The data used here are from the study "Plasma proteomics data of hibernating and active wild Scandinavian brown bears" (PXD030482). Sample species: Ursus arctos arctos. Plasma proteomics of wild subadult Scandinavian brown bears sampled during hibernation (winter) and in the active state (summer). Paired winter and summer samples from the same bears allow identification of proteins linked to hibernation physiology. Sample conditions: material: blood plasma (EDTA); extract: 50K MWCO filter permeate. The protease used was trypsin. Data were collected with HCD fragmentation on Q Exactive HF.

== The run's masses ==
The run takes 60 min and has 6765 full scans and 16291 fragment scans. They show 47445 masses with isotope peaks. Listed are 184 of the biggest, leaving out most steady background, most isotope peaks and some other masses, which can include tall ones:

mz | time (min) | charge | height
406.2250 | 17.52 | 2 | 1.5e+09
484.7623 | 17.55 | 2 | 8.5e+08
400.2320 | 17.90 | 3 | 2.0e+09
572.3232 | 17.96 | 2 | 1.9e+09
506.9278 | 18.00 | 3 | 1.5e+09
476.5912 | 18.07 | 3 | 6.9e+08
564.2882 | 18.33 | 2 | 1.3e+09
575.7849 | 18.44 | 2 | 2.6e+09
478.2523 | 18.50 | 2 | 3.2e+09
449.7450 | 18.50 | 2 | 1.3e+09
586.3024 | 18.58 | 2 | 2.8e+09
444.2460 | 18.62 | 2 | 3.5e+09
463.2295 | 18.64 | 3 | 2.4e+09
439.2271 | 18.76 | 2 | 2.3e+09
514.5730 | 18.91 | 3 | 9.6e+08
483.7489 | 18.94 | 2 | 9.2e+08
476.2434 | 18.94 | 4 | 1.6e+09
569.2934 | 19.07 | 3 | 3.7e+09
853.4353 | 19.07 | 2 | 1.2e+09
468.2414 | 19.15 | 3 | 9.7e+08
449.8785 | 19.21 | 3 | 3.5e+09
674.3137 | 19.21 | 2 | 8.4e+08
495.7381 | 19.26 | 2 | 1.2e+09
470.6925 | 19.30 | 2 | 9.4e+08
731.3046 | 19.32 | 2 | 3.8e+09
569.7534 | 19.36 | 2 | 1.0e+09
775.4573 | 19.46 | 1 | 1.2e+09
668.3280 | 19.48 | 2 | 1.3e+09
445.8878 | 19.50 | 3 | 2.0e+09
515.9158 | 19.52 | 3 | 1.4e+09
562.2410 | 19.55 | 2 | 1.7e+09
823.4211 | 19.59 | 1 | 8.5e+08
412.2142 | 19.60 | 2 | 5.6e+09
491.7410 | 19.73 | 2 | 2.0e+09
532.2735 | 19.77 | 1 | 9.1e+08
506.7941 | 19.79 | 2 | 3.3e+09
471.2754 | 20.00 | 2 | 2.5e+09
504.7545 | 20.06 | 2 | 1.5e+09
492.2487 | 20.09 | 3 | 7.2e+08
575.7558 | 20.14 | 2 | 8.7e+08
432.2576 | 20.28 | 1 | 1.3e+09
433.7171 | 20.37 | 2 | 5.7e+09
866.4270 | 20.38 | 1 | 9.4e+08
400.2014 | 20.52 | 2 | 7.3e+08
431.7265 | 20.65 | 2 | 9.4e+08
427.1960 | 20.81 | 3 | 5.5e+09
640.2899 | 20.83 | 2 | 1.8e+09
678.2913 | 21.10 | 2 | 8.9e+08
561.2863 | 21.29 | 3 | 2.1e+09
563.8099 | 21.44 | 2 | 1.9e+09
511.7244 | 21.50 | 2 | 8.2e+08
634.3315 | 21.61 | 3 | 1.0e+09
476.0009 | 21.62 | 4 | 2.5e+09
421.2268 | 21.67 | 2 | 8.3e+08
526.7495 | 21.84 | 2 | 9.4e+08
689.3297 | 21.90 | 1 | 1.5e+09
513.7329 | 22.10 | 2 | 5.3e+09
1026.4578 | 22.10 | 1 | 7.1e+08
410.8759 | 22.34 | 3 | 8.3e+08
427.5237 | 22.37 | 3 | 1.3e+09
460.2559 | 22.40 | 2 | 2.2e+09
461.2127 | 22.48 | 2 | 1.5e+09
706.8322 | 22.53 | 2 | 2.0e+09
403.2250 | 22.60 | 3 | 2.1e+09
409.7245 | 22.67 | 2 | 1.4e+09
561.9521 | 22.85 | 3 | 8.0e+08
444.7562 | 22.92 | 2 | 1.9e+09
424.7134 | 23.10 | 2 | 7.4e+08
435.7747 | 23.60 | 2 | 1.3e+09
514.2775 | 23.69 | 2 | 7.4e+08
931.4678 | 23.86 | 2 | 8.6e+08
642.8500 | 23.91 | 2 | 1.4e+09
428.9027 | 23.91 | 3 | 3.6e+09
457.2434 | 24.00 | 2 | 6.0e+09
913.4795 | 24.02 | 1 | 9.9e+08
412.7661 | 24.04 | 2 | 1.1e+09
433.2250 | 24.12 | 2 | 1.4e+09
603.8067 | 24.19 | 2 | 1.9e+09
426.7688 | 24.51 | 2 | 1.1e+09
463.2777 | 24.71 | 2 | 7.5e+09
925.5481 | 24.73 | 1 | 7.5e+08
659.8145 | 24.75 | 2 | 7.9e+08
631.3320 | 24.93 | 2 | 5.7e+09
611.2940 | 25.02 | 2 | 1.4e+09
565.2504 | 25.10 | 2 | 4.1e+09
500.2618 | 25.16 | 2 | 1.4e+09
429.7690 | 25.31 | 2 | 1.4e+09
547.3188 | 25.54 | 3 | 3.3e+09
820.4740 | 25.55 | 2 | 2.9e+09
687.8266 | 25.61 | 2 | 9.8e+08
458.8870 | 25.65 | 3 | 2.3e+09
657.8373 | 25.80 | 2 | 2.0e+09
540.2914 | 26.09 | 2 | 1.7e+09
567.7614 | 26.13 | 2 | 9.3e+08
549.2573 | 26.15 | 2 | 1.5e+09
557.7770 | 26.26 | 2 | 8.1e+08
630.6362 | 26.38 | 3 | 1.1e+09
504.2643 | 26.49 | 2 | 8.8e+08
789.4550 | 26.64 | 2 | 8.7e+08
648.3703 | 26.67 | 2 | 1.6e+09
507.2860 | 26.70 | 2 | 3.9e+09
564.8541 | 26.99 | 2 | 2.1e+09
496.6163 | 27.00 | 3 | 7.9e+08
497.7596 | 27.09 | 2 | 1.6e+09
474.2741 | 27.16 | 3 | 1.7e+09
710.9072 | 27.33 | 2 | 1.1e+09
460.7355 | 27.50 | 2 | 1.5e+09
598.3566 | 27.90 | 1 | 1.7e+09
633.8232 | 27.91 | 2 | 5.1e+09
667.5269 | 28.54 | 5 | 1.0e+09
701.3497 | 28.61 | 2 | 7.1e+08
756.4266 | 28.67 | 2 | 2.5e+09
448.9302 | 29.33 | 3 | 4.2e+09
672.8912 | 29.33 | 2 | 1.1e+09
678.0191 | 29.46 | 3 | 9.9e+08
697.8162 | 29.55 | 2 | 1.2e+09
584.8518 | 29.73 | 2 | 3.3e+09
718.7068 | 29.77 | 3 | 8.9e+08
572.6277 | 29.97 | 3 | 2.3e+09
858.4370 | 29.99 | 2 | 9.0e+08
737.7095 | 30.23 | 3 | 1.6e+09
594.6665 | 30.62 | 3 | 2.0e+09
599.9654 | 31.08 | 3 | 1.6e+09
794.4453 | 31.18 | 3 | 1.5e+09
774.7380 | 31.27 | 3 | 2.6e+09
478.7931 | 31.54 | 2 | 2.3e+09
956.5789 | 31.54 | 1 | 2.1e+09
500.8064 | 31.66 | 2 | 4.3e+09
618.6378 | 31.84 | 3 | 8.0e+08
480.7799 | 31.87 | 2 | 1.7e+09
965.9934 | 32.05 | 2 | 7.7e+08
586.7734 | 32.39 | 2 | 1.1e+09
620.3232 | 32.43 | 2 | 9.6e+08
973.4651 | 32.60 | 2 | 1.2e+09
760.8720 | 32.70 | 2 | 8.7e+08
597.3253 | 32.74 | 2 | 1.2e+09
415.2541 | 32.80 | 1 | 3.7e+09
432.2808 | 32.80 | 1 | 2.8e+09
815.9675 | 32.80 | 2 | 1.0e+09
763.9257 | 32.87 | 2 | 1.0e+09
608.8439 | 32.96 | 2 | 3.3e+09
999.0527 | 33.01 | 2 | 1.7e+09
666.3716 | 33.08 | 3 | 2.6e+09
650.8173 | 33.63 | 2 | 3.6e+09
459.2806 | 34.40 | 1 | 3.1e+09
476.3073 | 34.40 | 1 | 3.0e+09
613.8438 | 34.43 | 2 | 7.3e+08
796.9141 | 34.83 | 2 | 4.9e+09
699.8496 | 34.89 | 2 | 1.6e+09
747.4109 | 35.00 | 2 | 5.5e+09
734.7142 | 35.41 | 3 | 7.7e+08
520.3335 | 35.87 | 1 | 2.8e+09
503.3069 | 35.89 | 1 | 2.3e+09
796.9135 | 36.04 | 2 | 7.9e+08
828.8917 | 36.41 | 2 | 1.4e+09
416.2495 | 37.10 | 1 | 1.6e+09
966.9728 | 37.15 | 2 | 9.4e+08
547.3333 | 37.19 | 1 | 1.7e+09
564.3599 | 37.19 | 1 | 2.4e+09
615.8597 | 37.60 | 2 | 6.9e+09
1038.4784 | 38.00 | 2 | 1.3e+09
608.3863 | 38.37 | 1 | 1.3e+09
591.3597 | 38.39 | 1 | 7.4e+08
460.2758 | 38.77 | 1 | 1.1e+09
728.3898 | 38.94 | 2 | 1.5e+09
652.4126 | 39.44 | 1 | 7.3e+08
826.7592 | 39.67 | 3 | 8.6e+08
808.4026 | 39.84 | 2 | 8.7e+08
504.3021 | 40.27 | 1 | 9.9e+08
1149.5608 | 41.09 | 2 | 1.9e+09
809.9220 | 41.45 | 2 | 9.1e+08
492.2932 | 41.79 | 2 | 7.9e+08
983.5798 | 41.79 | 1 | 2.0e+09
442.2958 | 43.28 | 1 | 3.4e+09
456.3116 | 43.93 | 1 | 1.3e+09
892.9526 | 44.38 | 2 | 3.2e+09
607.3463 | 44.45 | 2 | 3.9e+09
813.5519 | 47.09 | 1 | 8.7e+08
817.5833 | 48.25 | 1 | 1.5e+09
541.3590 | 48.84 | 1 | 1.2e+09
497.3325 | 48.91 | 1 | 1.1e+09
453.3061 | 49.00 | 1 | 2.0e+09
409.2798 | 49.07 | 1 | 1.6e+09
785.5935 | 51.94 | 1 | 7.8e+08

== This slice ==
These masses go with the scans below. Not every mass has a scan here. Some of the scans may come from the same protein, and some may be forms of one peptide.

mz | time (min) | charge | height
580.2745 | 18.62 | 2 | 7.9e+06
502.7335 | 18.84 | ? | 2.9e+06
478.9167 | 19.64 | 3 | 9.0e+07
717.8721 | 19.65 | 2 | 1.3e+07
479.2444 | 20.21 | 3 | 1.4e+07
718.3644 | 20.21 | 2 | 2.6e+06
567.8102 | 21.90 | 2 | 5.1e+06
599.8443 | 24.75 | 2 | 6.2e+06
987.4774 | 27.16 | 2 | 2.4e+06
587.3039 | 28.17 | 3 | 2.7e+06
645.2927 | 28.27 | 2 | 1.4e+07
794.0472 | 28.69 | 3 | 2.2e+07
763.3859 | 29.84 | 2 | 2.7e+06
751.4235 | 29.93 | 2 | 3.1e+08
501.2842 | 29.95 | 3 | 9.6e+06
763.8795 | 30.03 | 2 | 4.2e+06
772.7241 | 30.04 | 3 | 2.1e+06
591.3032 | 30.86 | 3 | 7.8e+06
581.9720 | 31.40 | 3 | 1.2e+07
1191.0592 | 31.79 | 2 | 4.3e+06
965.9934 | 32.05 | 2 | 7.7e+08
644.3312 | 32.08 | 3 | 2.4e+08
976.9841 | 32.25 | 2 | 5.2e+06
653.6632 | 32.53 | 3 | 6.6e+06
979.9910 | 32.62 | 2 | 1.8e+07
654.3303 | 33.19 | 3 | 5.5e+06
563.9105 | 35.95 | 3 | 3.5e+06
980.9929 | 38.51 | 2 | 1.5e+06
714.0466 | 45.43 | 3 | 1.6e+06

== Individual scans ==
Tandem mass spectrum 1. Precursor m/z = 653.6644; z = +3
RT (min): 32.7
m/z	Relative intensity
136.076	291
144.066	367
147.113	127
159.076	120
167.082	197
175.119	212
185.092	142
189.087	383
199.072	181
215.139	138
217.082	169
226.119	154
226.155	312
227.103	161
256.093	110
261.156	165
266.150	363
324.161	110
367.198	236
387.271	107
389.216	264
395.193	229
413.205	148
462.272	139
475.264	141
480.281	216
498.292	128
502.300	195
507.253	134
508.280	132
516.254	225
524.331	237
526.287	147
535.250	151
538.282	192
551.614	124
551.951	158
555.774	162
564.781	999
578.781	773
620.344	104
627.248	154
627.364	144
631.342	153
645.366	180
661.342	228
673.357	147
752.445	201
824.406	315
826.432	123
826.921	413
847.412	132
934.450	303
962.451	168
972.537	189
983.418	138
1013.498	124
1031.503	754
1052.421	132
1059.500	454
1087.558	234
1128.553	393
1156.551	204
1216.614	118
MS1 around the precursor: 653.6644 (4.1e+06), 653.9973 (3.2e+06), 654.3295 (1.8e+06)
Peak labels: y1 at 147.113; y2 at 261.156; y4 at 389.216; y5 at 502.300; y10-H2O(2+) at 507.253; y10(2+) at 516.254; y11-H2O(2+) at 555.774; y11(2+) at 564.781; y6 at 631.342; y8 at 847.412; y9 at 934.450; y10-H2O at 1013.498; y10 at 1031.503; y11 at 1128.553
ID: VGMWPLFPPSSEELGANK (0.99)
Protein: a variant or close relative of Ig-like domain-containing protein (A0A452QAK1, Ursus americanus)

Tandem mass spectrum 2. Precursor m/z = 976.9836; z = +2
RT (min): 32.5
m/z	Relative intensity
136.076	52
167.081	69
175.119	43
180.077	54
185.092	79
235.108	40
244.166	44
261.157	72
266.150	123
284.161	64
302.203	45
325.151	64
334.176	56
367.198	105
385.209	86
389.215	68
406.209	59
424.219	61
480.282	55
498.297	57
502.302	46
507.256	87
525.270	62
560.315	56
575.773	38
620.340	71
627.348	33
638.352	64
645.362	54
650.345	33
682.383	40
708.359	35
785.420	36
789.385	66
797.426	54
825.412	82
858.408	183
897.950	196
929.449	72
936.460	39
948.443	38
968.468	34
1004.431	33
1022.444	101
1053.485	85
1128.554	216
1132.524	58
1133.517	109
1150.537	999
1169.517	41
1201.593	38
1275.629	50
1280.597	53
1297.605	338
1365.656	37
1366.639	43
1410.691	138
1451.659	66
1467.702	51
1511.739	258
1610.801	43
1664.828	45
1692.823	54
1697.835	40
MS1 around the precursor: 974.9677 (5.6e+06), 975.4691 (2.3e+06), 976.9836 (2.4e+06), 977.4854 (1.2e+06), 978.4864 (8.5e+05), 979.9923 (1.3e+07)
Peak labels: internal-PS-H2O at 167.081; internal-PS at 185.092; y2 at 261.157; internal-PSV-H2O at 266.150; internal-PSV at 284.161; b4-H2O at 325.151; internal-PSVT at 385.209; y4 at 389.215; b5-H2O at 424.219; internal-PSVTL at 498.297; y5 at 502.302; b6-H2O at 525.270; y11(2+) at 575.773; b7-H2O at 638.352; internal-PSVTLF at 645.362; b8-H2O at 785.420; y17(2+) at 897.950; p-NH3(2+) at 968.468; y10 at 1053.485; y11-H2O at 1132.524; y11-NH3 at 1133.517; y11 at 1150.537; y12 at 1297.605; y13 at 1410.691; b14 at 1451.659; y14 at 1511.739; y15 at 1610.801; a17 at 1664.828; b17 at 1692.823; y16 at 1697.835
ID: SAPSVTLFPPSSEELGANK + a sodium ion in place of a proton (+21.982 Da) (site open) (0.90)
Protein: a variant or close relative of Ig-like domain-containing protein (A0A452QAK1, Ursus americanus)

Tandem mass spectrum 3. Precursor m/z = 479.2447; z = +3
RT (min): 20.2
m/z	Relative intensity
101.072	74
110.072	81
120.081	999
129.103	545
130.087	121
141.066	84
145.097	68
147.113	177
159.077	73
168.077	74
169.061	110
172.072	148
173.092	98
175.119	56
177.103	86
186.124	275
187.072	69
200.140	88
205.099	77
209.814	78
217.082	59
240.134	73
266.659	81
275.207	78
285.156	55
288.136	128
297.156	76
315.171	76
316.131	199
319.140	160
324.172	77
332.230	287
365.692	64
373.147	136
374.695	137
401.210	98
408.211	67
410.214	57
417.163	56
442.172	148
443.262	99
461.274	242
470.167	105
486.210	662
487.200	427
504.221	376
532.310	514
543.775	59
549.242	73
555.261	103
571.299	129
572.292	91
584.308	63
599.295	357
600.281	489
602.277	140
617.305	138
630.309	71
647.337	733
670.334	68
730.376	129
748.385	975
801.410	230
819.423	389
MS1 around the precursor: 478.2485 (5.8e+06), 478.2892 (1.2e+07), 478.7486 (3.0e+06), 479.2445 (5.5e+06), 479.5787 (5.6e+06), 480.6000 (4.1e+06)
Peak labels: a1 at 101.072; immonium F at 120.081; y1-H2O at 129.103; y1-NH3 at 130.087; internal-AT-CO at 145.097; y1 at 147.113; internal-N(+0.98)A-CO at 159.077; b2-H2O at 168.077; b2-NH3 at 169.061; internal-GN at 172.072; internal-AT at 173.092; internal-GF-CO at 177.103; internal-GK at 186.124; internal-N(+0.98)A at 187.072; internal-GF at 205.099; internal-TN(+0.98) at 217.082; y5(2+) at 266.659; y2 at 275.207; internal-GNI at 285.156; b3-NH3 at 316.131; internal-FGN at 319.140; y6(2+) at 324.172; y3 at 332.230; y7-H2O(2+) at 365.692; b4-NH3 at 373.147; y7(2+) at 374.695; y8-H2O(2+) at 401.210; y8(2+) at 410.214; internal-TN(+0.98)AE at 417.163; y4-H2O at 443.262; y4 at 461.274; b5-H2O at 486.210; b5 at 504.221; y5 at 532.310; y11-NH3(2+) at 543.775; b6-H2O at 599.295; b6-NH3 at 600.281; b6 at 617.305; y6-NH3 at 630.309; y6 at 647.337; b7-H2O at 670.334; y7-H2O at 730.376; y7 at 748.385; y8-H2O at 801.410; y8 at 819.423
ID: QGFGNIATN(+0.98)AEGKK (0.99)
Protein: Fibrinogen beta chain (FGB, A0A8M1FDK5, Ursus maritimus)

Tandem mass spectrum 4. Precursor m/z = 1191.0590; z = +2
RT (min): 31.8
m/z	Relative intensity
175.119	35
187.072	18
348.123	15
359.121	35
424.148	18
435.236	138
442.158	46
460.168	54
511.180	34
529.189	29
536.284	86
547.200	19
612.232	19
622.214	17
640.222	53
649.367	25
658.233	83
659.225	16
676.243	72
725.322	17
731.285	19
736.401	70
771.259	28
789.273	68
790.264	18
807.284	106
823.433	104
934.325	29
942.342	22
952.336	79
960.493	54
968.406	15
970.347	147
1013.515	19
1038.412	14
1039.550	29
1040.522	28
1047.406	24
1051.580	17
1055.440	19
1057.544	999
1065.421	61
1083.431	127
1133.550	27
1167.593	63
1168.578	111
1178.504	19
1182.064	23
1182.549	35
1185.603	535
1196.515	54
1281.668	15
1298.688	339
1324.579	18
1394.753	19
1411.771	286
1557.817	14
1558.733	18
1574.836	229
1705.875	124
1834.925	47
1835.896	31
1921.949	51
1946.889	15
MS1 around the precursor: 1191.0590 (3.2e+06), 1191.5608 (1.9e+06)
Peak labels: y1 at 175.119; internal-GE at 187.072; internal-SEM at 348.123; b4 at 359.121; y3 at 435.236; b5-H2O at 442.158; b5 at 460.168; b6-H2O at 529.189; y4 at 536.284; b6 at 547.200; y5 at 649.367; b7-H2O at 658.233; b7 at 676.243; y6 at 736.401; b8-H2O at 789.273; b8-NH3 at 790.264; b8 at 807.284; y7 at 823.433; b9-H2O at 952.336; y8 at 960.493; b9 at 970.347; y9-NH3 at 1040.522; a10 at 1055.440; y9 at 1057.544; b10-H2O at 1065.421; b10 at 1083.431; y20(2+) at 1133.550; y10-H2O at 1167.593; y10-NH3 at 1168.578; b11-H2O at 1178.504; p-H2O(2+) at 1182.064; p-NH3(2+) at 1182.549; y10 at 1185.603; b11 at 1196.515; y11-NH3 at 1281.668; y11 at 1298.688; b12 at 1324.579; y12-NH3 at 1394.753; y12 at 1411.771; y13-NH3 at 1557.817; y13 at 1574.836; y14 at 1705.875; y15 at 1834.925; y16 at 1921.949; b18 at 1946.889
ID: N(+0.98)GGETSEMYLIQPHSSITPYR (0.99)
Protein: Fibrinogen beta chain (FGB, A0A8M1FDK5, Ursus maritimus)

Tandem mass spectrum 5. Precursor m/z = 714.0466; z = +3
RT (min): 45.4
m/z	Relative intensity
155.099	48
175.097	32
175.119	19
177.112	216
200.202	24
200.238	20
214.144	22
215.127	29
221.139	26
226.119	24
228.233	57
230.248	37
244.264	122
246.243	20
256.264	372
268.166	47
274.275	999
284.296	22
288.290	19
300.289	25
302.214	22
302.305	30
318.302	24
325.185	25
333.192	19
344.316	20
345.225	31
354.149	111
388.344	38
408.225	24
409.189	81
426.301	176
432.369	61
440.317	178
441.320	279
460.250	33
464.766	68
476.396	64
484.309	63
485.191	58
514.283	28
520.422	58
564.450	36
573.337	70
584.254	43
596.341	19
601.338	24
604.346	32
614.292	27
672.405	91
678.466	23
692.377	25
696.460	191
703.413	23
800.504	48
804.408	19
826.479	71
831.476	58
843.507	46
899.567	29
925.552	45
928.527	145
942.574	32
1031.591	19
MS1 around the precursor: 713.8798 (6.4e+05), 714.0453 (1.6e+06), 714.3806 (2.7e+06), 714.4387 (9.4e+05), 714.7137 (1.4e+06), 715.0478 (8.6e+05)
Peak labels: b3-H2O at 268.166; y2 at 333.192; y9(2+) at 464.766; b6 at 601.338; y5 at 604.346; y6 at 703.413; y8 at 831.476; y9 at 928.527
ID: ATLVCLVSDFYPGAVTVAWK (0.75)
Protein: Ig-like domain-containing protein (A0A452QAK1, Ursus americanus), if the peptide is right

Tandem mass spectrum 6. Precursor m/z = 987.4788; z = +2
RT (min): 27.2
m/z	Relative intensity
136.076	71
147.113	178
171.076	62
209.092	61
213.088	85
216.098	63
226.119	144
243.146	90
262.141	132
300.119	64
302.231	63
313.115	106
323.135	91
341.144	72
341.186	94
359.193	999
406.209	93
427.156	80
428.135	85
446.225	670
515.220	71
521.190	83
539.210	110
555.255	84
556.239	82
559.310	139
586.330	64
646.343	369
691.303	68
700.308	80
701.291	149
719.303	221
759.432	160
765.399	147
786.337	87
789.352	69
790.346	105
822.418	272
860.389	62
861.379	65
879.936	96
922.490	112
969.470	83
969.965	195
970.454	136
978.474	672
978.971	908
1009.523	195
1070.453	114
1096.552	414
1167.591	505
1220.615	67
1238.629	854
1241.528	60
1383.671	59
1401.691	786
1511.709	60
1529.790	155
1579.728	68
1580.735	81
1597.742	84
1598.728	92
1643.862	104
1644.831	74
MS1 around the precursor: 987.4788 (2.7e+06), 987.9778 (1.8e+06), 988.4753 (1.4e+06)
Peak labels: immonium Y at 136.076; y1 at 147.113; internal-PD at 213.088; b2 at 216.098; internal-NK at 243.146; y2 at 262.141; internal-SPD at 300.119; b3-H2O at 313.115; y3-H2O at 341.186; y3 at 359.193; internal-NKY at 406.209; b4-H2O at 427.156; y4 at 446.225; b5-H2O at 555.255; b5-NH3 at 556.239; y5 at 559.310; y6 at 646.343; b6-NH3 at 719.303; y7 at 759.432; y14(2+) at 765.399; b7-H2O at 789.352; b7-NH3 at 790.346; y15(2+) at 822.418; b8-H2O at 860.389; b8-NH3 at 861.379; y16(2+) at 879.936; y8 at 922.490; p-H2O(2+) at 978.474; p-NH3(2+) at 978.971; y9 at 1009.523; y10 at 1096.552; y11 at 1167.591; y12-H2O at 1220.615; y12 at 1238.629; y13-H2O at 1383.671; y13 at 1401.691; b14-NH3 at 1511.709; y14 at 1529.790; b15-H2O at 1597.742; b15-NH3 at 1598.728
ID: QSN(+0.98)NKYAASSYLSLSPDK (0.90); or QSNN(+0.98)KYAASSYLSLSPDK (0.05)
The doubt is over which residue is modified.
Protein: Ig-like domain-containing protein (A0A452QAK1, Ursus americanus)

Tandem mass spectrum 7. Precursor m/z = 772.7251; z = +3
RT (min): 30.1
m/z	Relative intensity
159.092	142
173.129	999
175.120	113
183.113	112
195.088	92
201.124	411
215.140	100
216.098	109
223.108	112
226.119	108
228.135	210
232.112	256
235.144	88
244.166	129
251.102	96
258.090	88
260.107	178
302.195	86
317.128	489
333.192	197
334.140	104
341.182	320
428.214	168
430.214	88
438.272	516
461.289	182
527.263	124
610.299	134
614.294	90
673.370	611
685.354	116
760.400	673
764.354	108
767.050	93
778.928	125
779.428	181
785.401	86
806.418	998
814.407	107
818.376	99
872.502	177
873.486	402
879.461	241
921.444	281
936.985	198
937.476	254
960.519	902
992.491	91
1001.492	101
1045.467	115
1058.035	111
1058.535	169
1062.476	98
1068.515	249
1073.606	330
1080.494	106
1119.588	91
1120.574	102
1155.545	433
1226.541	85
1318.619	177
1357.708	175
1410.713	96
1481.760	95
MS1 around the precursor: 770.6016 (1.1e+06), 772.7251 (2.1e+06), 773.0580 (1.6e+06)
Peak labels: immonium W at 159.092; b2 at 216.098; y2 at 333.192; internal-PDK at 341.182; internal-SPDK at 428.214; y3 at 461.289; internal-PDKW at 527.263; y5 at 673.370; y6 at 760.400; p-NH3(3+) at 767.050; b7-NH3 at 818.376; y7 at 873.486; y8 at 960.519; b18(2+) at 992.491; b10-H2O at 1062.476; y9 at 1073.606; b10 at 1080.494; b11-NH3 at 1226.541; y12 at 1410.713; y13 at 1481.760
ID: QSNN(+0.98)KYVASSYLSLSPDKWK (0.50); or QSN(+0.98)NKYVASSYLSLSPDKWK (0.40)
The doubt is over which residue is modified.
Protein: a variant or close relative of Ig-like domain-containing protein (A0A452QAK1, Ursus americanus)

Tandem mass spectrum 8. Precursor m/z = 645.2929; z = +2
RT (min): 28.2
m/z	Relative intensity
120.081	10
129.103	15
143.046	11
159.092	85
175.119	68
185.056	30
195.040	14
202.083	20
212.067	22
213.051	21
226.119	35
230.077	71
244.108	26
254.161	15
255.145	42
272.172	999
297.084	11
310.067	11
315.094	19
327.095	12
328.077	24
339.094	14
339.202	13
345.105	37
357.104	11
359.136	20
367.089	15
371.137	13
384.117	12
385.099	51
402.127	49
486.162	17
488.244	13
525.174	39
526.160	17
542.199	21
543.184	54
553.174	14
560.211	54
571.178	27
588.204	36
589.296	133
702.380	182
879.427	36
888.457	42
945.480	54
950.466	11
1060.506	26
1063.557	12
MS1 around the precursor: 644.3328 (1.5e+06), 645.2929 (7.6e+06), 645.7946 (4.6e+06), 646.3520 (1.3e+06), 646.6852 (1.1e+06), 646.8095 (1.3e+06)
Peak labels: immonium W at 159.092; y1 at 175.119; a2 at 202.083; b2-H2O at 212.067; b2-NH3 at 213.051; b2 at 230.077; internal-GW at 244.108; y2-H2O at 254.161; y2-NH3 at 255.145; y2 at 272.172; b3-H2O at 327.095; b3-NH3 at 328.077; b3 at 345.105; internal-DGW at 359.136; b4-H2O at 384.117; b4-NH3 at 385.099; b4 at 402.127; y4 at 488.244; a5 at 560.211; b5-NH3 at 571.178; b5 at 588.204; y5 at 589.296; y6 at 702.380; y7 at 888.457; y8 at 945.480; y9 at 1060.506
ID: DNDGWITTDPR (0.99)
Protein: Fibrinogen beta chain (FGB, A0A8M1FDK5, Ursus maritimus)

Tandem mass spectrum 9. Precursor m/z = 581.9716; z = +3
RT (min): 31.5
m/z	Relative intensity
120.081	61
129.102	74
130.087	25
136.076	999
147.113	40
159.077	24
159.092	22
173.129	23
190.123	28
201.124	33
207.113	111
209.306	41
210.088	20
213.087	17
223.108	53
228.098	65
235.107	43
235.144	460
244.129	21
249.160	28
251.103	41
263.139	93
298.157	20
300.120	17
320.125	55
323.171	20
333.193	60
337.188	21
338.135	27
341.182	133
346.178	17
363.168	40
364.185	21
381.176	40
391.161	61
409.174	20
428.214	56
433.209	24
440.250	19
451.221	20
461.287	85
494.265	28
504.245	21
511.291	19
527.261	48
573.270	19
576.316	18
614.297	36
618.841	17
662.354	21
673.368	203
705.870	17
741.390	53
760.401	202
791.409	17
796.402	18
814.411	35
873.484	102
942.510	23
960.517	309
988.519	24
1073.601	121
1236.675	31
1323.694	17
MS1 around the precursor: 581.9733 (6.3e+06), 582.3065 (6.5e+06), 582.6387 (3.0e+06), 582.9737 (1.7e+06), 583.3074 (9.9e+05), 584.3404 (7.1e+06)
Peak labels: y1-H2O at 129.102; y1-NH3 at 130.087; immonium Y at 136.076; y1 at 147.113; internal-AS at 159.077; immonium W at 159.092; internal-LS-CO at 173.129; internal-LS at 201.124; internal-PD at 213.087; internal-SY-CO at 223.108; a2 at 235.144; internal-DK at 244.129; internal-SY at 251.103; b2 at 263.139; internal-SPD at 300.120; internal-SSY-H2O at 320.125; y2 at 333.193; y5(2+) at 337.188; internal-SSY at 338.135; internal-PDK at 341.182; internal-SYL-H2O at 346.178; internal-SYL at 364.185; internal-ASSY at 409.174; internal-SPDK at 428.214; internal-SSYL at 451.221; y3 at 461.287; internal-PDKW at 527.261; y4 at 576.316; y10(2+) at 618.841; y11(2+) at 662.354; y5 at 673.368; y12(2+) at 705.870; y13(2+) at 741.390; y6 at 760.401; y7 at 873.484; y8-H2O at 942.510; y8 at 960.517; y9 at 1073.601; y10 at 1236.675; y11 at 1323.694
ID: YVASSYLSLSPDKWK (0.99)
Protein: a variant or close relative of Ig-like domain-containing protein (A0A452QAK1, Ursus americanus)

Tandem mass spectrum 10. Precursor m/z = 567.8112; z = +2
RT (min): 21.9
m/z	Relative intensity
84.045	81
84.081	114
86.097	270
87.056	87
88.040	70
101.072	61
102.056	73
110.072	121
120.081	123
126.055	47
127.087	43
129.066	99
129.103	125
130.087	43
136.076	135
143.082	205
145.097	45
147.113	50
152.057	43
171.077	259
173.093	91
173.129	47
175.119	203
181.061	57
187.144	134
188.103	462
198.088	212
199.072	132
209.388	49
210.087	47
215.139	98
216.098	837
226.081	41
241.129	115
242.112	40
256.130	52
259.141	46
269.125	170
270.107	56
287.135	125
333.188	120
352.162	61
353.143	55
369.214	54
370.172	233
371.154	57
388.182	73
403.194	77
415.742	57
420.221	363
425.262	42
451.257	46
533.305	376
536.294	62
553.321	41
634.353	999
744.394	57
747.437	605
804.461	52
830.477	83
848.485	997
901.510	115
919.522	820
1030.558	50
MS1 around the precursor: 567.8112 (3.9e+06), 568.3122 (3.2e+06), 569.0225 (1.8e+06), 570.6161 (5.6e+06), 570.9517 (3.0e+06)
Peak labels: immonium L/I at 86.097; a1 at 87.056; internal-TA-CO at 145.097; internal-TA at 173.093; y1 at 175.119; internal-TL-CO at 187.144; a2 at 188.103; b2-H2O at 198.088; b2-NH3 at 199.072; internal-TL at 215.139; b2 at 216.098; a3 at 259.141; b3-H2O at 269.125; b3-NH3 at 270.107; b3 at 287.135; y3 at 333.188; b4-H2O at 370.172; b4-NH3 at 371.154; b4 at 388.182; y4-NH3 at 403.194; y8-H2O(2+) at 415.742; y4 at 420.221; y9-H2O(2+) at 451.257; y5 at 533.305; y6 at 634.353; y7 at 747.437; y8-H2O at 830.477; y8 at 848.485; y9-H2O at 901.510; y9 at 919.522
ID: NTATLTISGTR (0.99)
Protein: Ig-like domain-containing protein (A0A452SXD3, Ursus maritimus)

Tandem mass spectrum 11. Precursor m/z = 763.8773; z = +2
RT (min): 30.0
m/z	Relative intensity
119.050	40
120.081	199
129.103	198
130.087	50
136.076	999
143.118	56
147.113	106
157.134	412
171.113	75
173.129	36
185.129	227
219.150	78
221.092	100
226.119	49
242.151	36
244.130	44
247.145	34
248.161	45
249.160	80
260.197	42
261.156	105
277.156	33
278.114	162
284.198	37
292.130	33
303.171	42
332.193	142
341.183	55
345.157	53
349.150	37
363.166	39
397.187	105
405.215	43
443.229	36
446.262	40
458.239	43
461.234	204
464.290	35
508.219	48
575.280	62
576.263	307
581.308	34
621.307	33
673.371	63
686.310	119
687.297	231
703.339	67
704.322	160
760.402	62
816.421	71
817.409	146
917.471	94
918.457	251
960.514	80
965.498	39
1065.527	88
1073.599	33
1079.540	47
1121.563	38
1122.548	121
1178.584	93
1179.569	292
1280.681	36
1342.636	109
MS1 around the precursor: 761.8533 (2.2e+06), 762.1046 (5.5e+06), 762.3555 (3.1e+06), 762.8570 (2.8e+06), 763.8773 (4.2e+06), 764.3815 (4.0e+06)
Peak labels: immonium F at 120.081; y1-H2O at 129.103; y1-NH3 at 130.087; immonium Y at 136.076; y1 at 147.113; a2 at 157.134; b2 at 185.129; internal-YG at 221.092; internal-IQ at 242.151; y2-NH3 at 244.130; internal-LY-CO at 249.160; y2 at 261.156; internal-LY at 277.156; internal-YGG at 278.114; y3 at 332.193; internal-GGFT at 363.166; b4 at 405.215; y4-H2O at 443.229; y4 at 461.234; y5 at 576.263; y6-H2O at 686.310; y6-NH3 at 687.297; y6 at 704.322; y7 at 817.409; y8 at 918.457; y9 at 1065.527; y10 at 1122.548; y11 at 1179.569; y12 at 1342.636
ID: ALYGGFTIQN(+0.98)EANK (0.98)
Protein: Fibrinogen beta chain (FGB, A0A8M1FDK5, Ursus maritimus)

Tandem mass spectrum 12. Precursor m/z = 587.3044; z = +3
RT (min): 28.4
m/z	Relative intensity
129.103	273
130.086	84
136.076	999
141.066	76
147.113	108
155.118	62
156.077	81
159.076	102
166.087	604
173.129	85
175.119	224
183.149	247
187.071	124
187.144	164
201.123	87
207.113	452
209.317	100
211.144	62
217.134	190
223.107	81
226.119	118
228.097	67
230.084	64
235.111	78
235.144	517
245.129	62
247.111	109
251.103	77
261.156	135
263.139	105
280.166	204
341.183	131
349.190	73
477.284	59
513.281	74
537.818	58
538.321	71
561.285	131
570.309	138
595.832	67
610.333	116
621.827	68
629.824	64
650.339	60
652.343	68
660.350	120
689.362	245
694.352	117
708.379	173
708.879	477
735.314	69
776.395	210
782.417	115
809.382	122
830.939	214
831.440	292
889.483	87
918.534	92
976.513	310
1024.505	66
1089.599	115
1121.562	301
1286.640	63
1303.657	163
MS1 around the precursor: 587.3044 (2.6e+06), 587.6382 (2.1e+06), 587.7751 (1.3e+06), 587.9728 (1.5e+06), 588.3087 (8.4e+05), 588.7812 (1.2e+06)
Relative to scan 9, the neutral mass is about 16.00 Da heavier. The peaks in common include scan 9's b2 and y1. Shifted by that mass: that scan's y2 to 349.190, y3 to 477.284, y5 to 689.362, y6 to 776.395, y7 to 889.483.
Peak labels: y1-H2O at 129.103; y1-NH3 at 130.086; immonium Y at 136.076; y1 at 147.113; a2 at 235.144; b2-H2O at 245.129; b2 at 263.139; internal-PDK at 341.183; y2 at 349.190; y3 at 477.284; y5 at 689.362; y6 at 776.395; y7 at 889.483; y8 at 976.513; y9 at 1089.599
ID: YVASSYLSLSPDKW(+15.99)K (0.90)
Protein: a variant or close relative of Ig-like domain-containing protein (A0A452QAK1, Ursus americanus)

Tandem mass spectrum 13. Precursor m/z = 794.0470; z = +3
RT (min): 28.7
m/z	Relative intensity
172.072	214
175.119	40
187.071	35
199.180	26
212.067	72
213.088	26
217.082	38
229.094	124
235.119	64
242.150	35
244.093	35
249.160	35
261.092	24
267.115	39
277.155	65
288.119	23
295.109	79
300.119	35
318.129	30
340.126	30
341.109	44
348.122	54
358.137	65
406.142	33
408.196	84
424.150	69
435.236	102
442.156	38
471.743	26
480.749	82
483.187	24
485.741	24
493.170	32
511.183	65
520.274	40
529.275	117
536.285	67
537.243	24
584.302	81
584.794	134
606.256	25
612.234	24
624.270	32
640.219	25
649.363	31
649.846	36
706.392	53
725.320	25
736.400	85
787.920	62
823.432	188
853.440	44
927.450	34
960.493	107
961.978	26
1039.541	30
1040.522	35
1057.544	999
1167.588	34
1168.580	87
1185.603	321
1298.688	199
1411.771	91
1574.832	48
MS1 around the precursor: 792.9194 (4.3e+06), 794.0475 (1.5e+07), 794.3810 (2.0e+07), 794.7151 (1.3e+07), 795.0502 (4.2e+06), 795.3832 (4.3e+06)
Against scan 4, the neutral mass is about 0.98 Da lighter. The peaks in common include scan 4's y6, y7, y8, y9, y10, y11, y12 and y13. Moved by the same mass: scan 4's b4 to 358.137.
Peak labels: b2 at 172.072; y1 at 175.119; internal-GE at 187.071; b3-NH3 at 212.067; internal-SE at 217.082; b3 at 229.094; internal-PH at 235.119; internal-IQ at 242.150; internal-GGE at 244.093; internal-YL-CO at 249.160; internal-EM at 261.092; internal-MY-CO at 267.115; internal-YL at 277.155; internal-GET at 288.119; internal-MY at 295.109; internal-ETS-H2O at 300.119; internal-ETS at 318.129; b4-H2O at 340.126; b4-NH3 at 341.109; internal-SEM at 348.122; b4 at 358.137; internal-MYL at 408.196; y3 at 435.236; b5-NH3 at 442.156; y8-H2O(2+) at 471.743; y8(2+) at 480.749; internal-SEMY at 511.183; y9-H2O(2+) at 520.274; y9(2+) at 529.275; y4 at 536.285; y10-H2O(2+) at 584.302; y10-NH3(2+) at 584.794; y5 at 649.363; y11(2+) at 649.846; y12(2+) at 706.392; y6 at 736.400; y13(2+) at 787.920; y7 at 823.432; y14(2+) at 853.440; y8 at 960.493; y9-H2O at 1039.541; y9-NH3 at 1040.522; y9 at 1057.544; y10-H2O at 1167.588; y10-NH3 at 1168.580; y10 at 1185.603; y11 at 1298.688; y12 at 1411.771; y13 at 1574.832
ID: NGGETSEMYLIQPHSSITPYR (0.99)
Protein: Fibrinogen beta chain (FGB, A0A8M1FDK5, Ursus maritimus)

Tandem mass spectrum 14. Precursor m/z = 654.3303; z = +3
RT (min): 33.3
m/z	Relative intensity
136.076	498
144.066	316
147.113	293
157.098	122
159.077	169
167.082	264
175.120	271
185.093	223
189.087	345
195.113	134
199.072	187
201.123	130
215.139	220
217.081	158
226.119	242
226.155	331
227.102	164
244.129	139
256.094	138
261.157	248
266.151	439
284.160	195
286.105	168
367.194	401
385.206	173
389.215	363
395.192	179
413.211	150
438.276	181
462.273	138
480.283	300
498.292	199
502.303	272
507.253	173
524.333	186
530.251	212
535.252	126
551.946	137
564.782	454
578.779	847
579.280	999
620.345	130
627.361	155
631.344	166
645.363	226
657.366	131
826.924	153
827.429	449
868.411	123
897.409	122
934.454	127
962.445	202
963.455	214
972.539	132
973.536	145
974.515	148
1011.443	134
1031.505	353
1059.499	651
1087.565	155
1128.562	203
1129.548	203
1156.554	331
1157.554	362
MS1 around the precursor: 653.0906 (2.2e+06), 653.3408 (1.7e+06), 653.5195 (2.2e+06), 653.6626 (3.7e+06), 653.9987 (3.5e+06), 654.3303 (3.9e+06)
Peak labels: y1 at 147.113; b2 at 189.087; y4(2+) at 195.113; y2-NH3 at 244.129; y2 at 261.157; internal-PSV-H2O at 266.151; internal-PSV at 284.160; y4 at 389.215; internal-PSVTL at 498.292; y5 at 502.303; y10-H2O(2+) at 507.253; y11(2+) at 564.782; y6 at 631.344; internal-PSVTLF at 645.363; y9 at 934.454; y10 at 1031.505; y11 at 1128.562
ID: STPSVTLFPPSSEELGANK (0.90)
Protein: Ig-like domain-containing protein (A0A452QAK1, Ursus americanus)

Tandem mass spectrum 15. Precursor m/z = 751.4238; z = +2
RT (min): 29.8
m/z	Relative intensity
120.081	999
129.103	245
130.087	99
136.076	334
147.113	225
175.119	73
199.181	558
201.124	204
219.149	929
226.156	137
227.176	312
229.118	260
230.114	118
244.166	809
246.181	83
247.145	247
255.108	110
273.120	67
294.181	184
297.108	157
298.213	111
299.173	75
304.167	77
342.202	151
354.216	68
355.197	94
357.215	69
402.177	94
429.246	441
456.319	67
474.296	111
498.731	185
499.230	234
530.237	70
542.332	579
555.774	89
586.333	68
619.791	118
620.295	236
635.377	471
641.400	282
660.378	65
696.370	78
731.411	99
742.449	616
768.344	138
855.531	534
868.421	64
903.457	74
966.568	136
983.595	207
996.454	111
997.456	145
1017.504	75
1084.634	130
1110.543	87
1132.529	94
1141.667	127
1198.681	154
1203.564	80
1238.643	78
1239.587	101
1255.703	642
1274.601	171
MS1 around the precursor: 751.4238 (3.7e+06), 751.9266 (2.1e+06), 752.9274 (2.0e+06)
Peak labels: immonium F at 120.081; y1-H2O at 129.103; y1-NH3 at 130.087; y1 at 147.113; internal-TV at 201.124; a2 at 219.149; y2-H2O at 226.156; internal-TQ at 230.114; y2 at 244.166; b2 at 247.145; internal-GGGT at 273.120; internal-LGQ at 299.173; b3 at 304.167; y3-H2O at 354.216; y3-NH3 at 355.197; y4 at 429.246; y5 at 542.332; y6 at 641.400; y7 at 742.449; y8 at 855.531; y9-NH3 at 966.568; y9 at 983.595; y10 at 1084.634; y11 at 1141.667; y12 at 1198.681; y13 at 1255.703
ID: VFGGGTQLTVLGQPK (0.99)
Protein: Ig-like domain-containing protein (A0A452QAK1, Ursus americanus)

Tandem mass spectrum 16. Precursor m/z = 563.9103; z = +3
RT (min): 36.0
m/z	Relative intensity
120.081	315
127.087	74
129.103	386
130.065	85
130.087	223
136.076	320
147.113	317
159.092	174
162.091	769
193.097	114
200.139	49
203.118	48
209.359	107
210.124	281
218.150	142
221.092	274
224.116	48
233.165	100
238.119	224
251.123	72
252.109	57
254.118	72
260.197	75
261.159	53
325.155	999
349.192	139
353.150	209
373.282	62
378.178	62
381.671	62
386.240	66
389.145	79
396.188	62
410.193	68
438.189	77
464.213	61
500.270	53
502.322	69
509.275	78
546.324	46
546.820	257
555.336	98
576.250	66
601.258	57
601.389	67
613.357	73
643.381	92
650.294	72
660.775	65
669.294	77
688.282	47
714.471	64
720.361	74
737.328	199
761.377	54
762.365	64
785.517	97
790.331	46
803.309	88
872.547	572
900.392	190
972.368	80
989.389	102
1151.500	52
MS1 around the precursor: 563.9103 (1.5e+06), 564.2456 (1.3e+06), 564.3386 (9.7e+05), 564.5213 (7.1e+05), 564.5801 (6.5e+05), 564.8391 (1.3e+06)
Peak labels: y1-H2O at 129.103; y1-NH3 at 130.087; immonium Y at 136.076; y1 at 147.113; immonium W at 159.092; a1 at 162.091; y2-H2O at 200.139; y2 at 218.150; internal-GGH at 252.109; a2 at 325.155; y3 at 349.192; b2 at 353.150; internal-SWD at 389.145; internal-WGGH at 438.189; y4 at 464.213; y10(2+) at 576.250; y5 at 650.294; y11-NH3(2+) at 660.775; y11(2+) at 669.294; y6 at 737.328; b6 at 790.331; y7 at 900.392; y10 at 1151.500
ID: (+26.02)-YYWGGHYSWDMAK (0.85)
Protein: Fibrinogen beta chain (FGB, A0A8M1FDK5, Ursus maritimus)

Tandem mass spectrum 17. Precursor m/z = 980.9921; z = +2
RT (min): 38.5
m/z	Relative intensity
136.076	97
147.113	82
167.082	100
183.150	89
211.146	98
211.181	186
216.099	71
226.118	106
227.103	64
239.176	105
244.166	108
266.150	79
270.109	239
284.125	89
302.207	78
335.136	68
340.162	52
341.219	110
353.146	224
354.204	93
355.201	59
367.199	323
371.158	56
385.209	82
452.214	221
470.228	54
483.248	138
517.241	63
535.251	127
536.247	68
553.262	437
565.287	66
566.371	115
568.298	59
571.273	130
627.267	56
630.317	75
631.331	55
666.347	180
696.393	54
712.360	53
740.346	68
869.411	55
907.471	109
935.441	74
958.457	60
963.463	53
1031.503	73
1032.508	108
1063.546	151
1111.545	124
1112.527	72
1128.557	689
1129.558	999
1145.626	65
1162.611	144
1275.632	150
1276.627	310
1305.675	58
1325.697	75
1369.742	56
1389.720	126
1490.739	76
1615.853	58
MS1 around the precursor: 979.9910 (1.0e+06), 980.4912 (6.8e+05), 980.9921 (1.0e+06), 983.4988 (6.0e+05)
Same neutral mass as scan 14, in a different charge state, but 5 min later. Recurring here: scan 14's y1, y10 and y11.
Peak labels: y1 at 147.113; y10 at 1031.503; y11 at 1128.557; y12 at 1275.632
ID: STPSVTLFPPSSEELGANK (0.80); or STPVSTLFPPSSEELGANK (0.05)
The order of two neighbouring residues is in doubt.
Protein: Ig-like domain-containing protein (A0A452QAK1, Ursus americanus), if the peptide is right

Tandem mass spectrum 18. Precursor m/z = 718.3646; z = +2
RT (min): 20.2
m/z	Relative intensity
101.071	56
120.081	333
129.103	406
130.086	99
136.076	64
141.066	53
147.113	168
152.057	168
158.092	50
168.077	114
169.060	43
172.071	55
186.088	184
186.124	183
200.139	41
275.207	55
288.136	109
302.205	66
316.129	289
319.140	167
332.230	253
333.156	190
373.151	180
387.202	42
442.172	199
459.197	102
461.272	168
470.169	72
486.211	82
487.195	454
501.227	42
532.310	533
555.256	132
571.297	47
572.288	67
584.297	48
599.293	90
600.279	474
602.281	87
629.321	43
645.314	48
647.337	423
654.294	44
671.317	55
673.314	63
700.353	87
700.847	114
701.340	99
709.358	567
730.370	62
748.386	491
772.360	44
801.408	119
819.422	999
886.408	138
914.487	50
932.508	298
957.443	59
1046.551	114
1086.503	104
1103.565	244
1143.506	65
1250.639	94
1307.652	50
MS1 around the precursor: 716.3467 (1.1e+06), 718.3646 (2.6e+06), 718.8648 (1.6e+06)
Same neutral mass as scan 3, at another charge and at about the same time. Shared peaks include that scan's y1, y2, y3, y4, y5, y6, y7 and y8.
Peak labels: a1 at 101.071; immonium F at 120.081; y1-H2O at 129.103; y1-NH3 at 130.086; y1 at 147.113; a2 at 158.092; b2-H2O at 168.077; b2-NH3 at 169.060; internal-GN at 172.071; b2 at 186.088; internal-GK at 186.124; y2 at 275.207; b3-NH3 at 316.129; internal-FGN at 319.140; y3 at 332.230; b3 at 333.156; b4-NH3 at 373.151; y4 at 461.272; b5-H2O at 486.211; b5-NH3 at 487.195; y5 at 532.310; b6-H2O at 599.293; b6-NH3 at 600.279; y6-H2O at 629.321; b13(2+) at 645.314; y6 at 647.337; b7-NH3 at 671.317; p-H2O(2+) at 709.358; y7-H2O at 730.370; y7 at 748.386; b8-NH3 at 772.360; y8-H2O at 801.408; y8 at 819.422; b9-H2O at 886.408; y9-H2O at 914.487; y9 at 932.508; b10-H2O at 957.443; y10 at 1046.551; y11 at 1103.565; b12-H2O at 1143.506; y12 at 1250.639; y13 at 1307.652
ID: QGFGNIATN(+0.98)AEGKK (0.99)
Protein: Fibrinogen beta chain (FGB, A0A8M1FDK5, Ursus maritimus)

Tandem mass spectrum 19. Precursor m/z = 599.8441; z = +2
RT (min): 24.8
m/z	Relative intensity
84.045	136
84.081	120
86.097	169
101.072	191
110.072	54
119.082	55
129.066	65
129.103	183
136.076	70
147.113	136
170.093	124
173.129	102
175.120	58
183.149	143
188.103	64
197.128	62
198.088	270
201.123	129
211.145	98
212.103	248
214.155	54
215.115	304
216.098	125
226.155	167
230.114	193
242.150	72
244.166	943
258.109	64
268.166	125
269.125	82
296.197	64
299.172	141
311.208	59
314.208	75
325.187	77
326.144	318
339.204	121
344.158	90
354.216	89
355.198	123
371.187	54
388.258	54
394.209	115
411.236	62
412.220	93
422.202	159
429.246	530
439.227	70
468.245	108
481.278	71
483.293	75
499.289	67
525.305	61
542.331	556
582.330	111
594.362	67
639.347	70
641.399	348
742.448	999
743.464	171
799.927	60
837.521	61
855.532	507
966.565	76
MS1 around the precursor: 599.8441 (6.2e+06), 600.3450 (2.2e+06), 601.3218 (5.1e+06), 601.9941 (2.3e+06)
Relative to scan 15, the neutral mass is about 303.16 Da lighter. Recurring here: scan 15's y1, y2, y4, y5, y6, y7 and y8.
Peak labels: immonium Q-NH3 at 84.045; immonium K-NH3 at 84.081; immonium L/I at 86.097; immonium Q at 101.072; y1-H2O at 129.103; y1 at 147.113; internal-TV-CO at 173.129; a3 at 188.103; b3-H2O at 198.088; internal-TV at 201.123; internal-TQ-H2O at 212.103; internal-QL-CO at 214.155; b3 at 216.098; y2-H2O at 226.155; internal-TQ at 230.114; internal-QL at 242.150; y2 at 244.166; internal-LTV-H2O at 296.197; internal-LGQ at 299.172; internal-LTV at 314.208; b4-H2O at 326.144; b4 at 344.158; y3-H2O at 354.216; y3-NH3 at 355.198; y4-H2O at 411.236; y4-NH3 at 412.220; y4 at 429.246; b5-H2O at 439.227; y9-H2O(2+) at 483.293; y5-NH3 at 525.305; y5 at 542.331; b7-H2O at 639.347; y6 at 641.399; y7 at 742.448; y8-H2O at 837.521; y8 at 855.532; y9-NH3 at 966.565
ID: GGTQLTVLGQPK (0.99)
Protein: Ig-like domain-containing protein (A0A452QAK1, Ursus americanus)

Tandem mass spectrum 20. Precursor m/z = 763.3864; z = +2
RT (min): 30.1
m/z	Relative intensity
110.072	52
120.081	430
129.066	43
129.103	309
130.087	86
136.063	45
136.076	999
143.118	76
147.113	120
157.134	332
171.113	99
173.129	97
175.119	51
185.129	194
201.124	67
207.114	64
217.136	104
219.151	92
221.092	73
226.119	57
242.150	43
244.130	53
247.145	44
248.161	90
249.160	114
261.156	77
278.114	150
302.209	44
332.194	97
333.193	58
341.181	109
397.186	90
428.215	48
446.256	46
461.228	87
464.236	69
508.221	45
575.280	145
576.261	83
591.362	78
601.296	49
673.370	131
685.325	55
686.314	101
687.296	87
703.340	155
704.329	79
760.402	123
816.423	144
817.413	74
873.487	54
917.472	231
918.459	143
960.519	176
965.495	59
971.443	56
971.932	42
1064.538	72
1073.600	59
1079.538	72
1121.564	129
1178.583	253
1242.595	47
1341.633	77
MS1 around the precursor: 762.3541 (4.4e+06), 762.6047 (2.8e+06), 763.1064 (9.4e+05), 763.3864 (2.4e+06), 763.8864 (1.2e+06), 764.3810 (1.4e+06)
Relative to scan 11, the neutral mass is about 0.98 Da lighter. Recurring here: scan 11's b2, y1, y2 and y3. Shifted by that mass: that scan's y5 to 575.280, y6 to 703.340, y7 to 816.423, y8 to 917.472, y9 to 1064.538.
Peak labels: immonium F at 120.081; y1-H2O at 129.103; y1-NH3 at 130.087; immonium Y at 136.076; y1 at 147.113; a2 at 157.134; b2 at 185.129; internal-YG at 221.092; internal-IQ at 242.150; y2-NH3 at 244.130; y2 at 261.156; internal-YGG at 278.114; y3 at 332.194; y5 at 575.280; y6-H2O at 685.325; y6-NH3 at 686.314; y6 at 703.340; y7 at 816.423; y8 at 917.472; y9 at 1064.538; y10 at 1121.564; y11 at 1178.583
ID: ALYGGFTIQNEANK (0.99)
Protein: Fibrinogen beta chain (FGB, A0A8M1FDK5, Ursus maritimus)

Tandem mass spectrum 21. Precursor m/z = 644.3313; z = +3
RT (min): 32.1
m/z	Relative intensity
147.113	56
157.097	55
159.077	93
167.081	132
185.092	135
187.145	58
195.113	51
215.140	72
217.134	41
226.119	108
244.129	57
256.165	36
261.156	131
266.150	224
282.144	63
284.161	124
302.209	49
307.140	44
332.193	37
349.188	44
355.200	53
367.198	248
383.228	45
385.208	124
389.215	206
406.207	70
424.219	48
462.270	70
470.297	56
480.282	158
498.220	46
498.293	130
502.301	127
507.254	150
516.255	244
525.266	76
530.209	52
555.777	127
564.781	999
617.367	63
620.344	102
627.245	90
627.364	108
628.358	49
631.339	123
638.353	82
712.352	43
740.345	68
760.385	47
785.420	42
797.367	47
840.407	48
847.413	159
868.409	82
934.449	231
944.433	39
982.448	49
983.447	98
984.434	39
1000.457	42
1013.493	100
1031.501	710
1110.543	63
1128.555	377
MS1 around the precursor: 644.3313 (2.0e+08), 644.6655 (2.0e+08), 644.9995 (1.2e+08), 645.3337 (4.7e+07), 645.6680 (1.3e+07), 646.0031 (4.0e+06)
Compared with scan 2, the neutral mass is about 21.98 Da lighter. Shared peaks include that scan's y2, y4 and y5. Shifted by that mass, divided by the ion's charge: that scan's y10 to 1031.501, y11 to 1128.555, y11(2+) to 564.781.
Peak labels: y1 at 147.113; internal-PS-CO at 157.097; b2 at 159.077; internal-PS-H2O at 167.081; internal-PS at 185.092; internal-TL-CO at 187.145; y4(2+) at 195.113; internal-TL at 215.140; y2-NH3 at 244.129; y2 at 261.156; internal-PSV-H2O at 266.150; internal-PPS at 282.144; internal-PSV at 284.161; y3 at 332.193; internal-APSV at 355.200; internal-PSVT at 385.208; y4 at 389.215; internal-PPSSE at 498.220; internal-PSVTL at 498.293; y5 at 502.301; y10-H2O(2+) at 507.254; y10(2+) at 516.255; b6-H2O at 525.266; internal-PSSEE at 530.209; y11-H2O(2+) at 555.777; y11(2+) at 564.781; y6 at 631.339; b7-H2O at 638.353; y7 at 760.385; b8-H2O at 785.420; y8 at 847.413; y9 at 934.449; y10-H2O at 1013.493; y10 at 1031.501; y11-H2O at 1110.543; y11 at 1128.555
ID: SAPSVTLFPPSSEELGANK (0.99)
Protein: a variant or close relative of Ig-like domain-containing protein (A0A452QAK1, Ursus americanus)

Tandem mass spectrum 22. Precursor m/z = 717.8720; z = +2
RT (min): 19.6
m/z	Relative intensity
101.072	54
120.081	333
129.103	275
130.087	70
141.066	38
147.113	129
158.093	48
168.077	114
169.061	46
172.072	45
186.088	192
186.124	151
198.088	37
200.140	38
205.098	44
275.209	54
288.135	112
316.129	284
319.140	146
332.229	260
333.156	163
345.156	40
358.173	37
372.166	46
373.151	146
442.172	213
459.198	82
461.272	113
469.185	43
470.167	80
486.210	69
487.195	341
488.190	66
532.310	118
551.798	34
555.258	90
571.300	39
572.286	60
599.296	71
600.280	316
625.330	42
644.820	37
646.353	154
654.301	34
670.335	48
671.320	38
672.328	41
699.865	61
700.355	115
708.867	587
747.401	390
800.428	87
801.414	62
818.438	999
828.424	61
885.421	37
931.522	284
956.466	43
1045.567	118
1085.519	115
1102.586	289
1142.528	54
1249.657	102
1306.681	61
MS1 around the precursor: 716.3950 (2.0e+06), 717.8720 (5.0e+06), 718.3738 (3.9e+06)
Compared with scan 3, this peptide measures about 0.98 Da lighter. Shared peaks include scan 3's y1, y2, y3, y4 and y5. Shifted by that mass: scan 3's y6 to 646.353, y7 to 747.401, y8 to 818.438.
Peak labels: a1 at 101.072; immonium F at 120.081; y1-H2O at 129.103; y1-NH3 at 130.087; y1 at 147.113; a2 at 158.093; b2-H2O at 168.077; b2-NH3 at 169.061; internal-GN at 172.072; b2 at 186.088; internal-GK at 186.124; internal-GF at 205.098; y2 at 275.209; b3-NH3 at 316.129; internal-FGN at 319.140; y3 at 332.229; b3 at 333.156; internal-ATNA at 358.173; b4-H2O at 372.166; b4-NH3 at 373.151; y4 at 461.272; b5-H2O at 486.210; b5-NH3 at 487.195; y5 at 532.310; y11(2+) at 551.798; b6-H2O at 599.296; b6-NH3 at 600.280; y12(2+) at 625.330; b13(2+) at 644.820; y6 at 646.353; b7-H2O at 670.335; b7-NH3 at 671.320; p-H2O(2+) at 708.867; y7 at 747.401; y8-H2O at 800.428; y8-NH3 at 801.414; y8 at 818.438; b9-H2O at 885.421; y9 at 931.522; b10-H2O at 956.466; y10 at 1045.567; y11 at 1102.586; b12-H2O at 1142.528; y12 at 1249.657; y13 at 1306.681
ID: QGFGNIATNAEGKK (0.99)
Protein: Fibrinogen beta chain (FGB, A0A8M1FDK5, Ursus maritimus)

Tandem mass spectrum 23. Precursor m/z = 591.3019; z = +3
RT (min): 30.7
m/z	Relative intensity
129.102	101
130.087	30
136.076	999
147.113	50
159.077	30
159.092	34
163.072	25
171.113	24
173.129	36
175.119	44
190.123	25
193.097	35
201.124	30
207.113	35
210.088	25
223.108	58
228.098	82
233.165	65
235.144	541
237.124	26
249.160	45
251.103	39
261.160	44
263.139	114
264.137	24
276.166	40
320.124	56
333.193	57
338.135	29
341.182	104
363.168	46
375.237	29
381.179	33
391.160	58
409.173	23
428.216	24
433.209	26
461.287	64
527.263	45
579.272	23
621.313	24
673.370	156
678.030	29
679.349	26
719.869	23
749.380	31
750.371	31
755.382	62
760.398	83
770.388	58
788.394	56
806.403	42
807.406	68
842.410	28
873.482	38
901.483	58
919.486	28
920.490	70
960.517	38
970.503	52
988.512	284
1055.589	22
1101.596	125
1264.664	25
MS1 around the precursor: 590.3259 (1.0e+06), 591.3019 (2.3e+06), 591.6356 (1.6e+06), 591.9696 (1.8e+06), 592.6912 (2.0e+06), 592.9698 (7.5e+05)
Against scan 9, the neutral mass is about 27.99 Da heavier. The peaks in common include that scan's b2, y1, y2, y3 and y5. Moved by the same mass: scan 9's y6 to 788.394, y7 to 901.483, y8 to 988.512, y9 to 1101.596, y10 to 1264.664.
Peak labels: y1-H2O at 129.102; y1-NH3 at 130.087; immonium Y at 136.076; y1 at 147.113; internal-AS at 159.077; immonium W at 159.092; internal-VA at 171.113; internal-LS-CO at 173.129; internal-LS at 201.124; internal-SY-CO at 223.108; a2 at 235.144; internal-SY at 251.103; b2 at 263.139; internal-SSY-H2O at 320.124; y2 at 333.193; internal-SSY at 338.135; internal-PDK at 341.182; internal-ASSY at 409.173; y3 at 461.287; internal-PDKW at 527.263; y5 at 673.370; y12(2+) at 719.869; y13(2+) at 755.382; y6-H2O at 770.388; y6 at 788.394; y7 at 901.483; y8-H2O at 970.503; y8 at 988.512; y9 at 1101.596; y10 at 1264.664
ID: YVASSYLSLS(+27.99)PDKWK (0.80); or YVASSYLS(+27.99)LSPDKWK (0.05)
The doubt is over which residue is modified.
Protein: a variant or close relative of Ig-like domain-containing protein (A0A452QAK1, Ursus americanus)

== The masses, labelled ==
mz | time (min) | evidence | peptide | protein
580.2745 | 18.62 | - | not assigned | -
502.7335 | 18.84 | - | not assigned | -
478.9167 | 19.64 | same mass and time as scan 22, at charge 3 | QGFGNIATNAEGKK | FGB
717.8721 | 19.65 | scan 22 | QGFGNIATNAEGKK | FGB
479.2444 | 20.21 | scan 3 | QGFGNIATN(+0.98)AEGKK | FGB
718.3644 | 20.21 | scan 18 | QGFGNIATN(+0.98)AEGKK | FGB
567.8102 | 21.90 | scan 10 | NTATLTISGTR | Ig-like domain-containing protein (A0A452SXD3)
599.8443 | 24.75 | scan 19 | GGTQLTVLGQPK | Ig-like domain-containing protein (A0A452QAK1)
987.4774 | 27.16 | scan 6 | QSN(+0.98)NKYAASSYLSLSPDK (site uncertain) | Ig-like domain-containing protein (A0A452QAK1)
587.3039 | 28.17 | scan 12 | YVASSYLSLSPDKW(+15.99)K | a variant or close relative of Ig-like domain-containing protein (A0A452QAK1)
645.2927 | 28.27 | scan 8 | DNDGWITTDPR | FGB
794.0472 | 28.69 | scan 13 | NGGETSEMYLIQPHSSITPYR | FGB
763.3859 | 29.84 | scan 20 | ALYGGFTIQNEANK | FGB
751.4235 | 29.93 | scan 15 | VFGGGTQLTVLGQPK | Ig-like domain-containing protein (A0A452QAK1)
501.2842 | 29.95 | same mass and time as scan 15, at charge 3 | VFGGGTQLTVLGQPK | Ig-like domain-containing protein (A0A452QAK1)
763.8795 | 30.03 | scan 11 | ALYGGFTIQN(+0.98)EANK | FGB
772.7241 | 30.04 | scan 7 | QSNN(+0.98)KYVASSYLSLSPDKWK (site uncertain) | a variant or close relative of Ig-like domain-containing protein (A0A452QAK1)
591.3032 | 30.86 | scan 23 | YVASSYLSLS(+27.99)PDKWK (site uncertain) | a variant or close relative of Ig-like domain-containing protein (A0A452QAK1)
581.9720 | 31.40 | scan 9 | YVASSYLSLSPDKWK | a variant or close relative of Ig-like domain-containing protein (A0A452QAK1)
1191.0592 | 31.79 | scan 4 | N(+0.98)GGETSEMYLIQPHSSITPYR | FGB
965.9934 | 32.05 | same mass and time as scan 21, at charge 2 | SAPSVTLFPPSSEELGANK | a variant or close relative of Ig-like domain-containing protein (A0A452QAK1)
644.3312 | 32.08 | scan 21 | SAPSVTLFPPSSEELGANK | a variant or close relative of Ig-like domain-containing protein (A0A452QAK1)
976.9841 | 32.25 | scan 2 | SAPSVTLFPPSSEELGANK plus a sodium ion in place of a proton (+21.982 Da), site not determined | a variant or close relative of Ig-like domain-containing protein (A0A452QAK1)
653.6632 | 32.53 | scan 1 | VGMWPLFPPSSEELGANK | a variant or close relative of Ig-like domain-containing protein (A0A452QAK1)
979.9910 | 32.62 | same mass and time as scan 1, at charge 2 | VGMWPLFPPSSEELGANK | a variant or close relative of Ig-like domain-containing protein (A0A452QAK1)
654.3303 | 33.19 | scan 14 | STPSVTLFPPSSEELGANK | Ig-like domain-containing protein (A0A452QAK1)
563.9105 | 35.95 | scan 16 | (+26.02)-YYWGGHYSWDMAK | FGB
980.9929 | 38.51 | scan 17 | STPSVTLFPPSSEELGANK (uncertain) | Ig-like domain-containing protein (A0A452QAK1), if the peptide is right
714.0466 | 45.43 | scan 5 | ATLVCLVSDFYPGAVTVAWK (uncertain) | Ig-like domain-containing protein (A0A452QAK1), if the peptide is right

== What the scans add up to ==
- Scans 1, 2, 6, 7, 9, 12, 14, 15, 19, 21 and 23: 8 peptides of Ig-like domain-containing protein (A0A452QAK1, Ursus americanus) or of its close relatives. Scans 5 and 17 may belong here too.
- Scans 3, 4, 8, 11, 13, 16, 18, 20 and 22: 5 peptides of Fibrinogen beta chain (FGB, A0A8M1FDK5, Ursus maritimus). These scans cover residues 328-348, 382-395, 435-448, 492-502 and 527-539 of its 572 residues.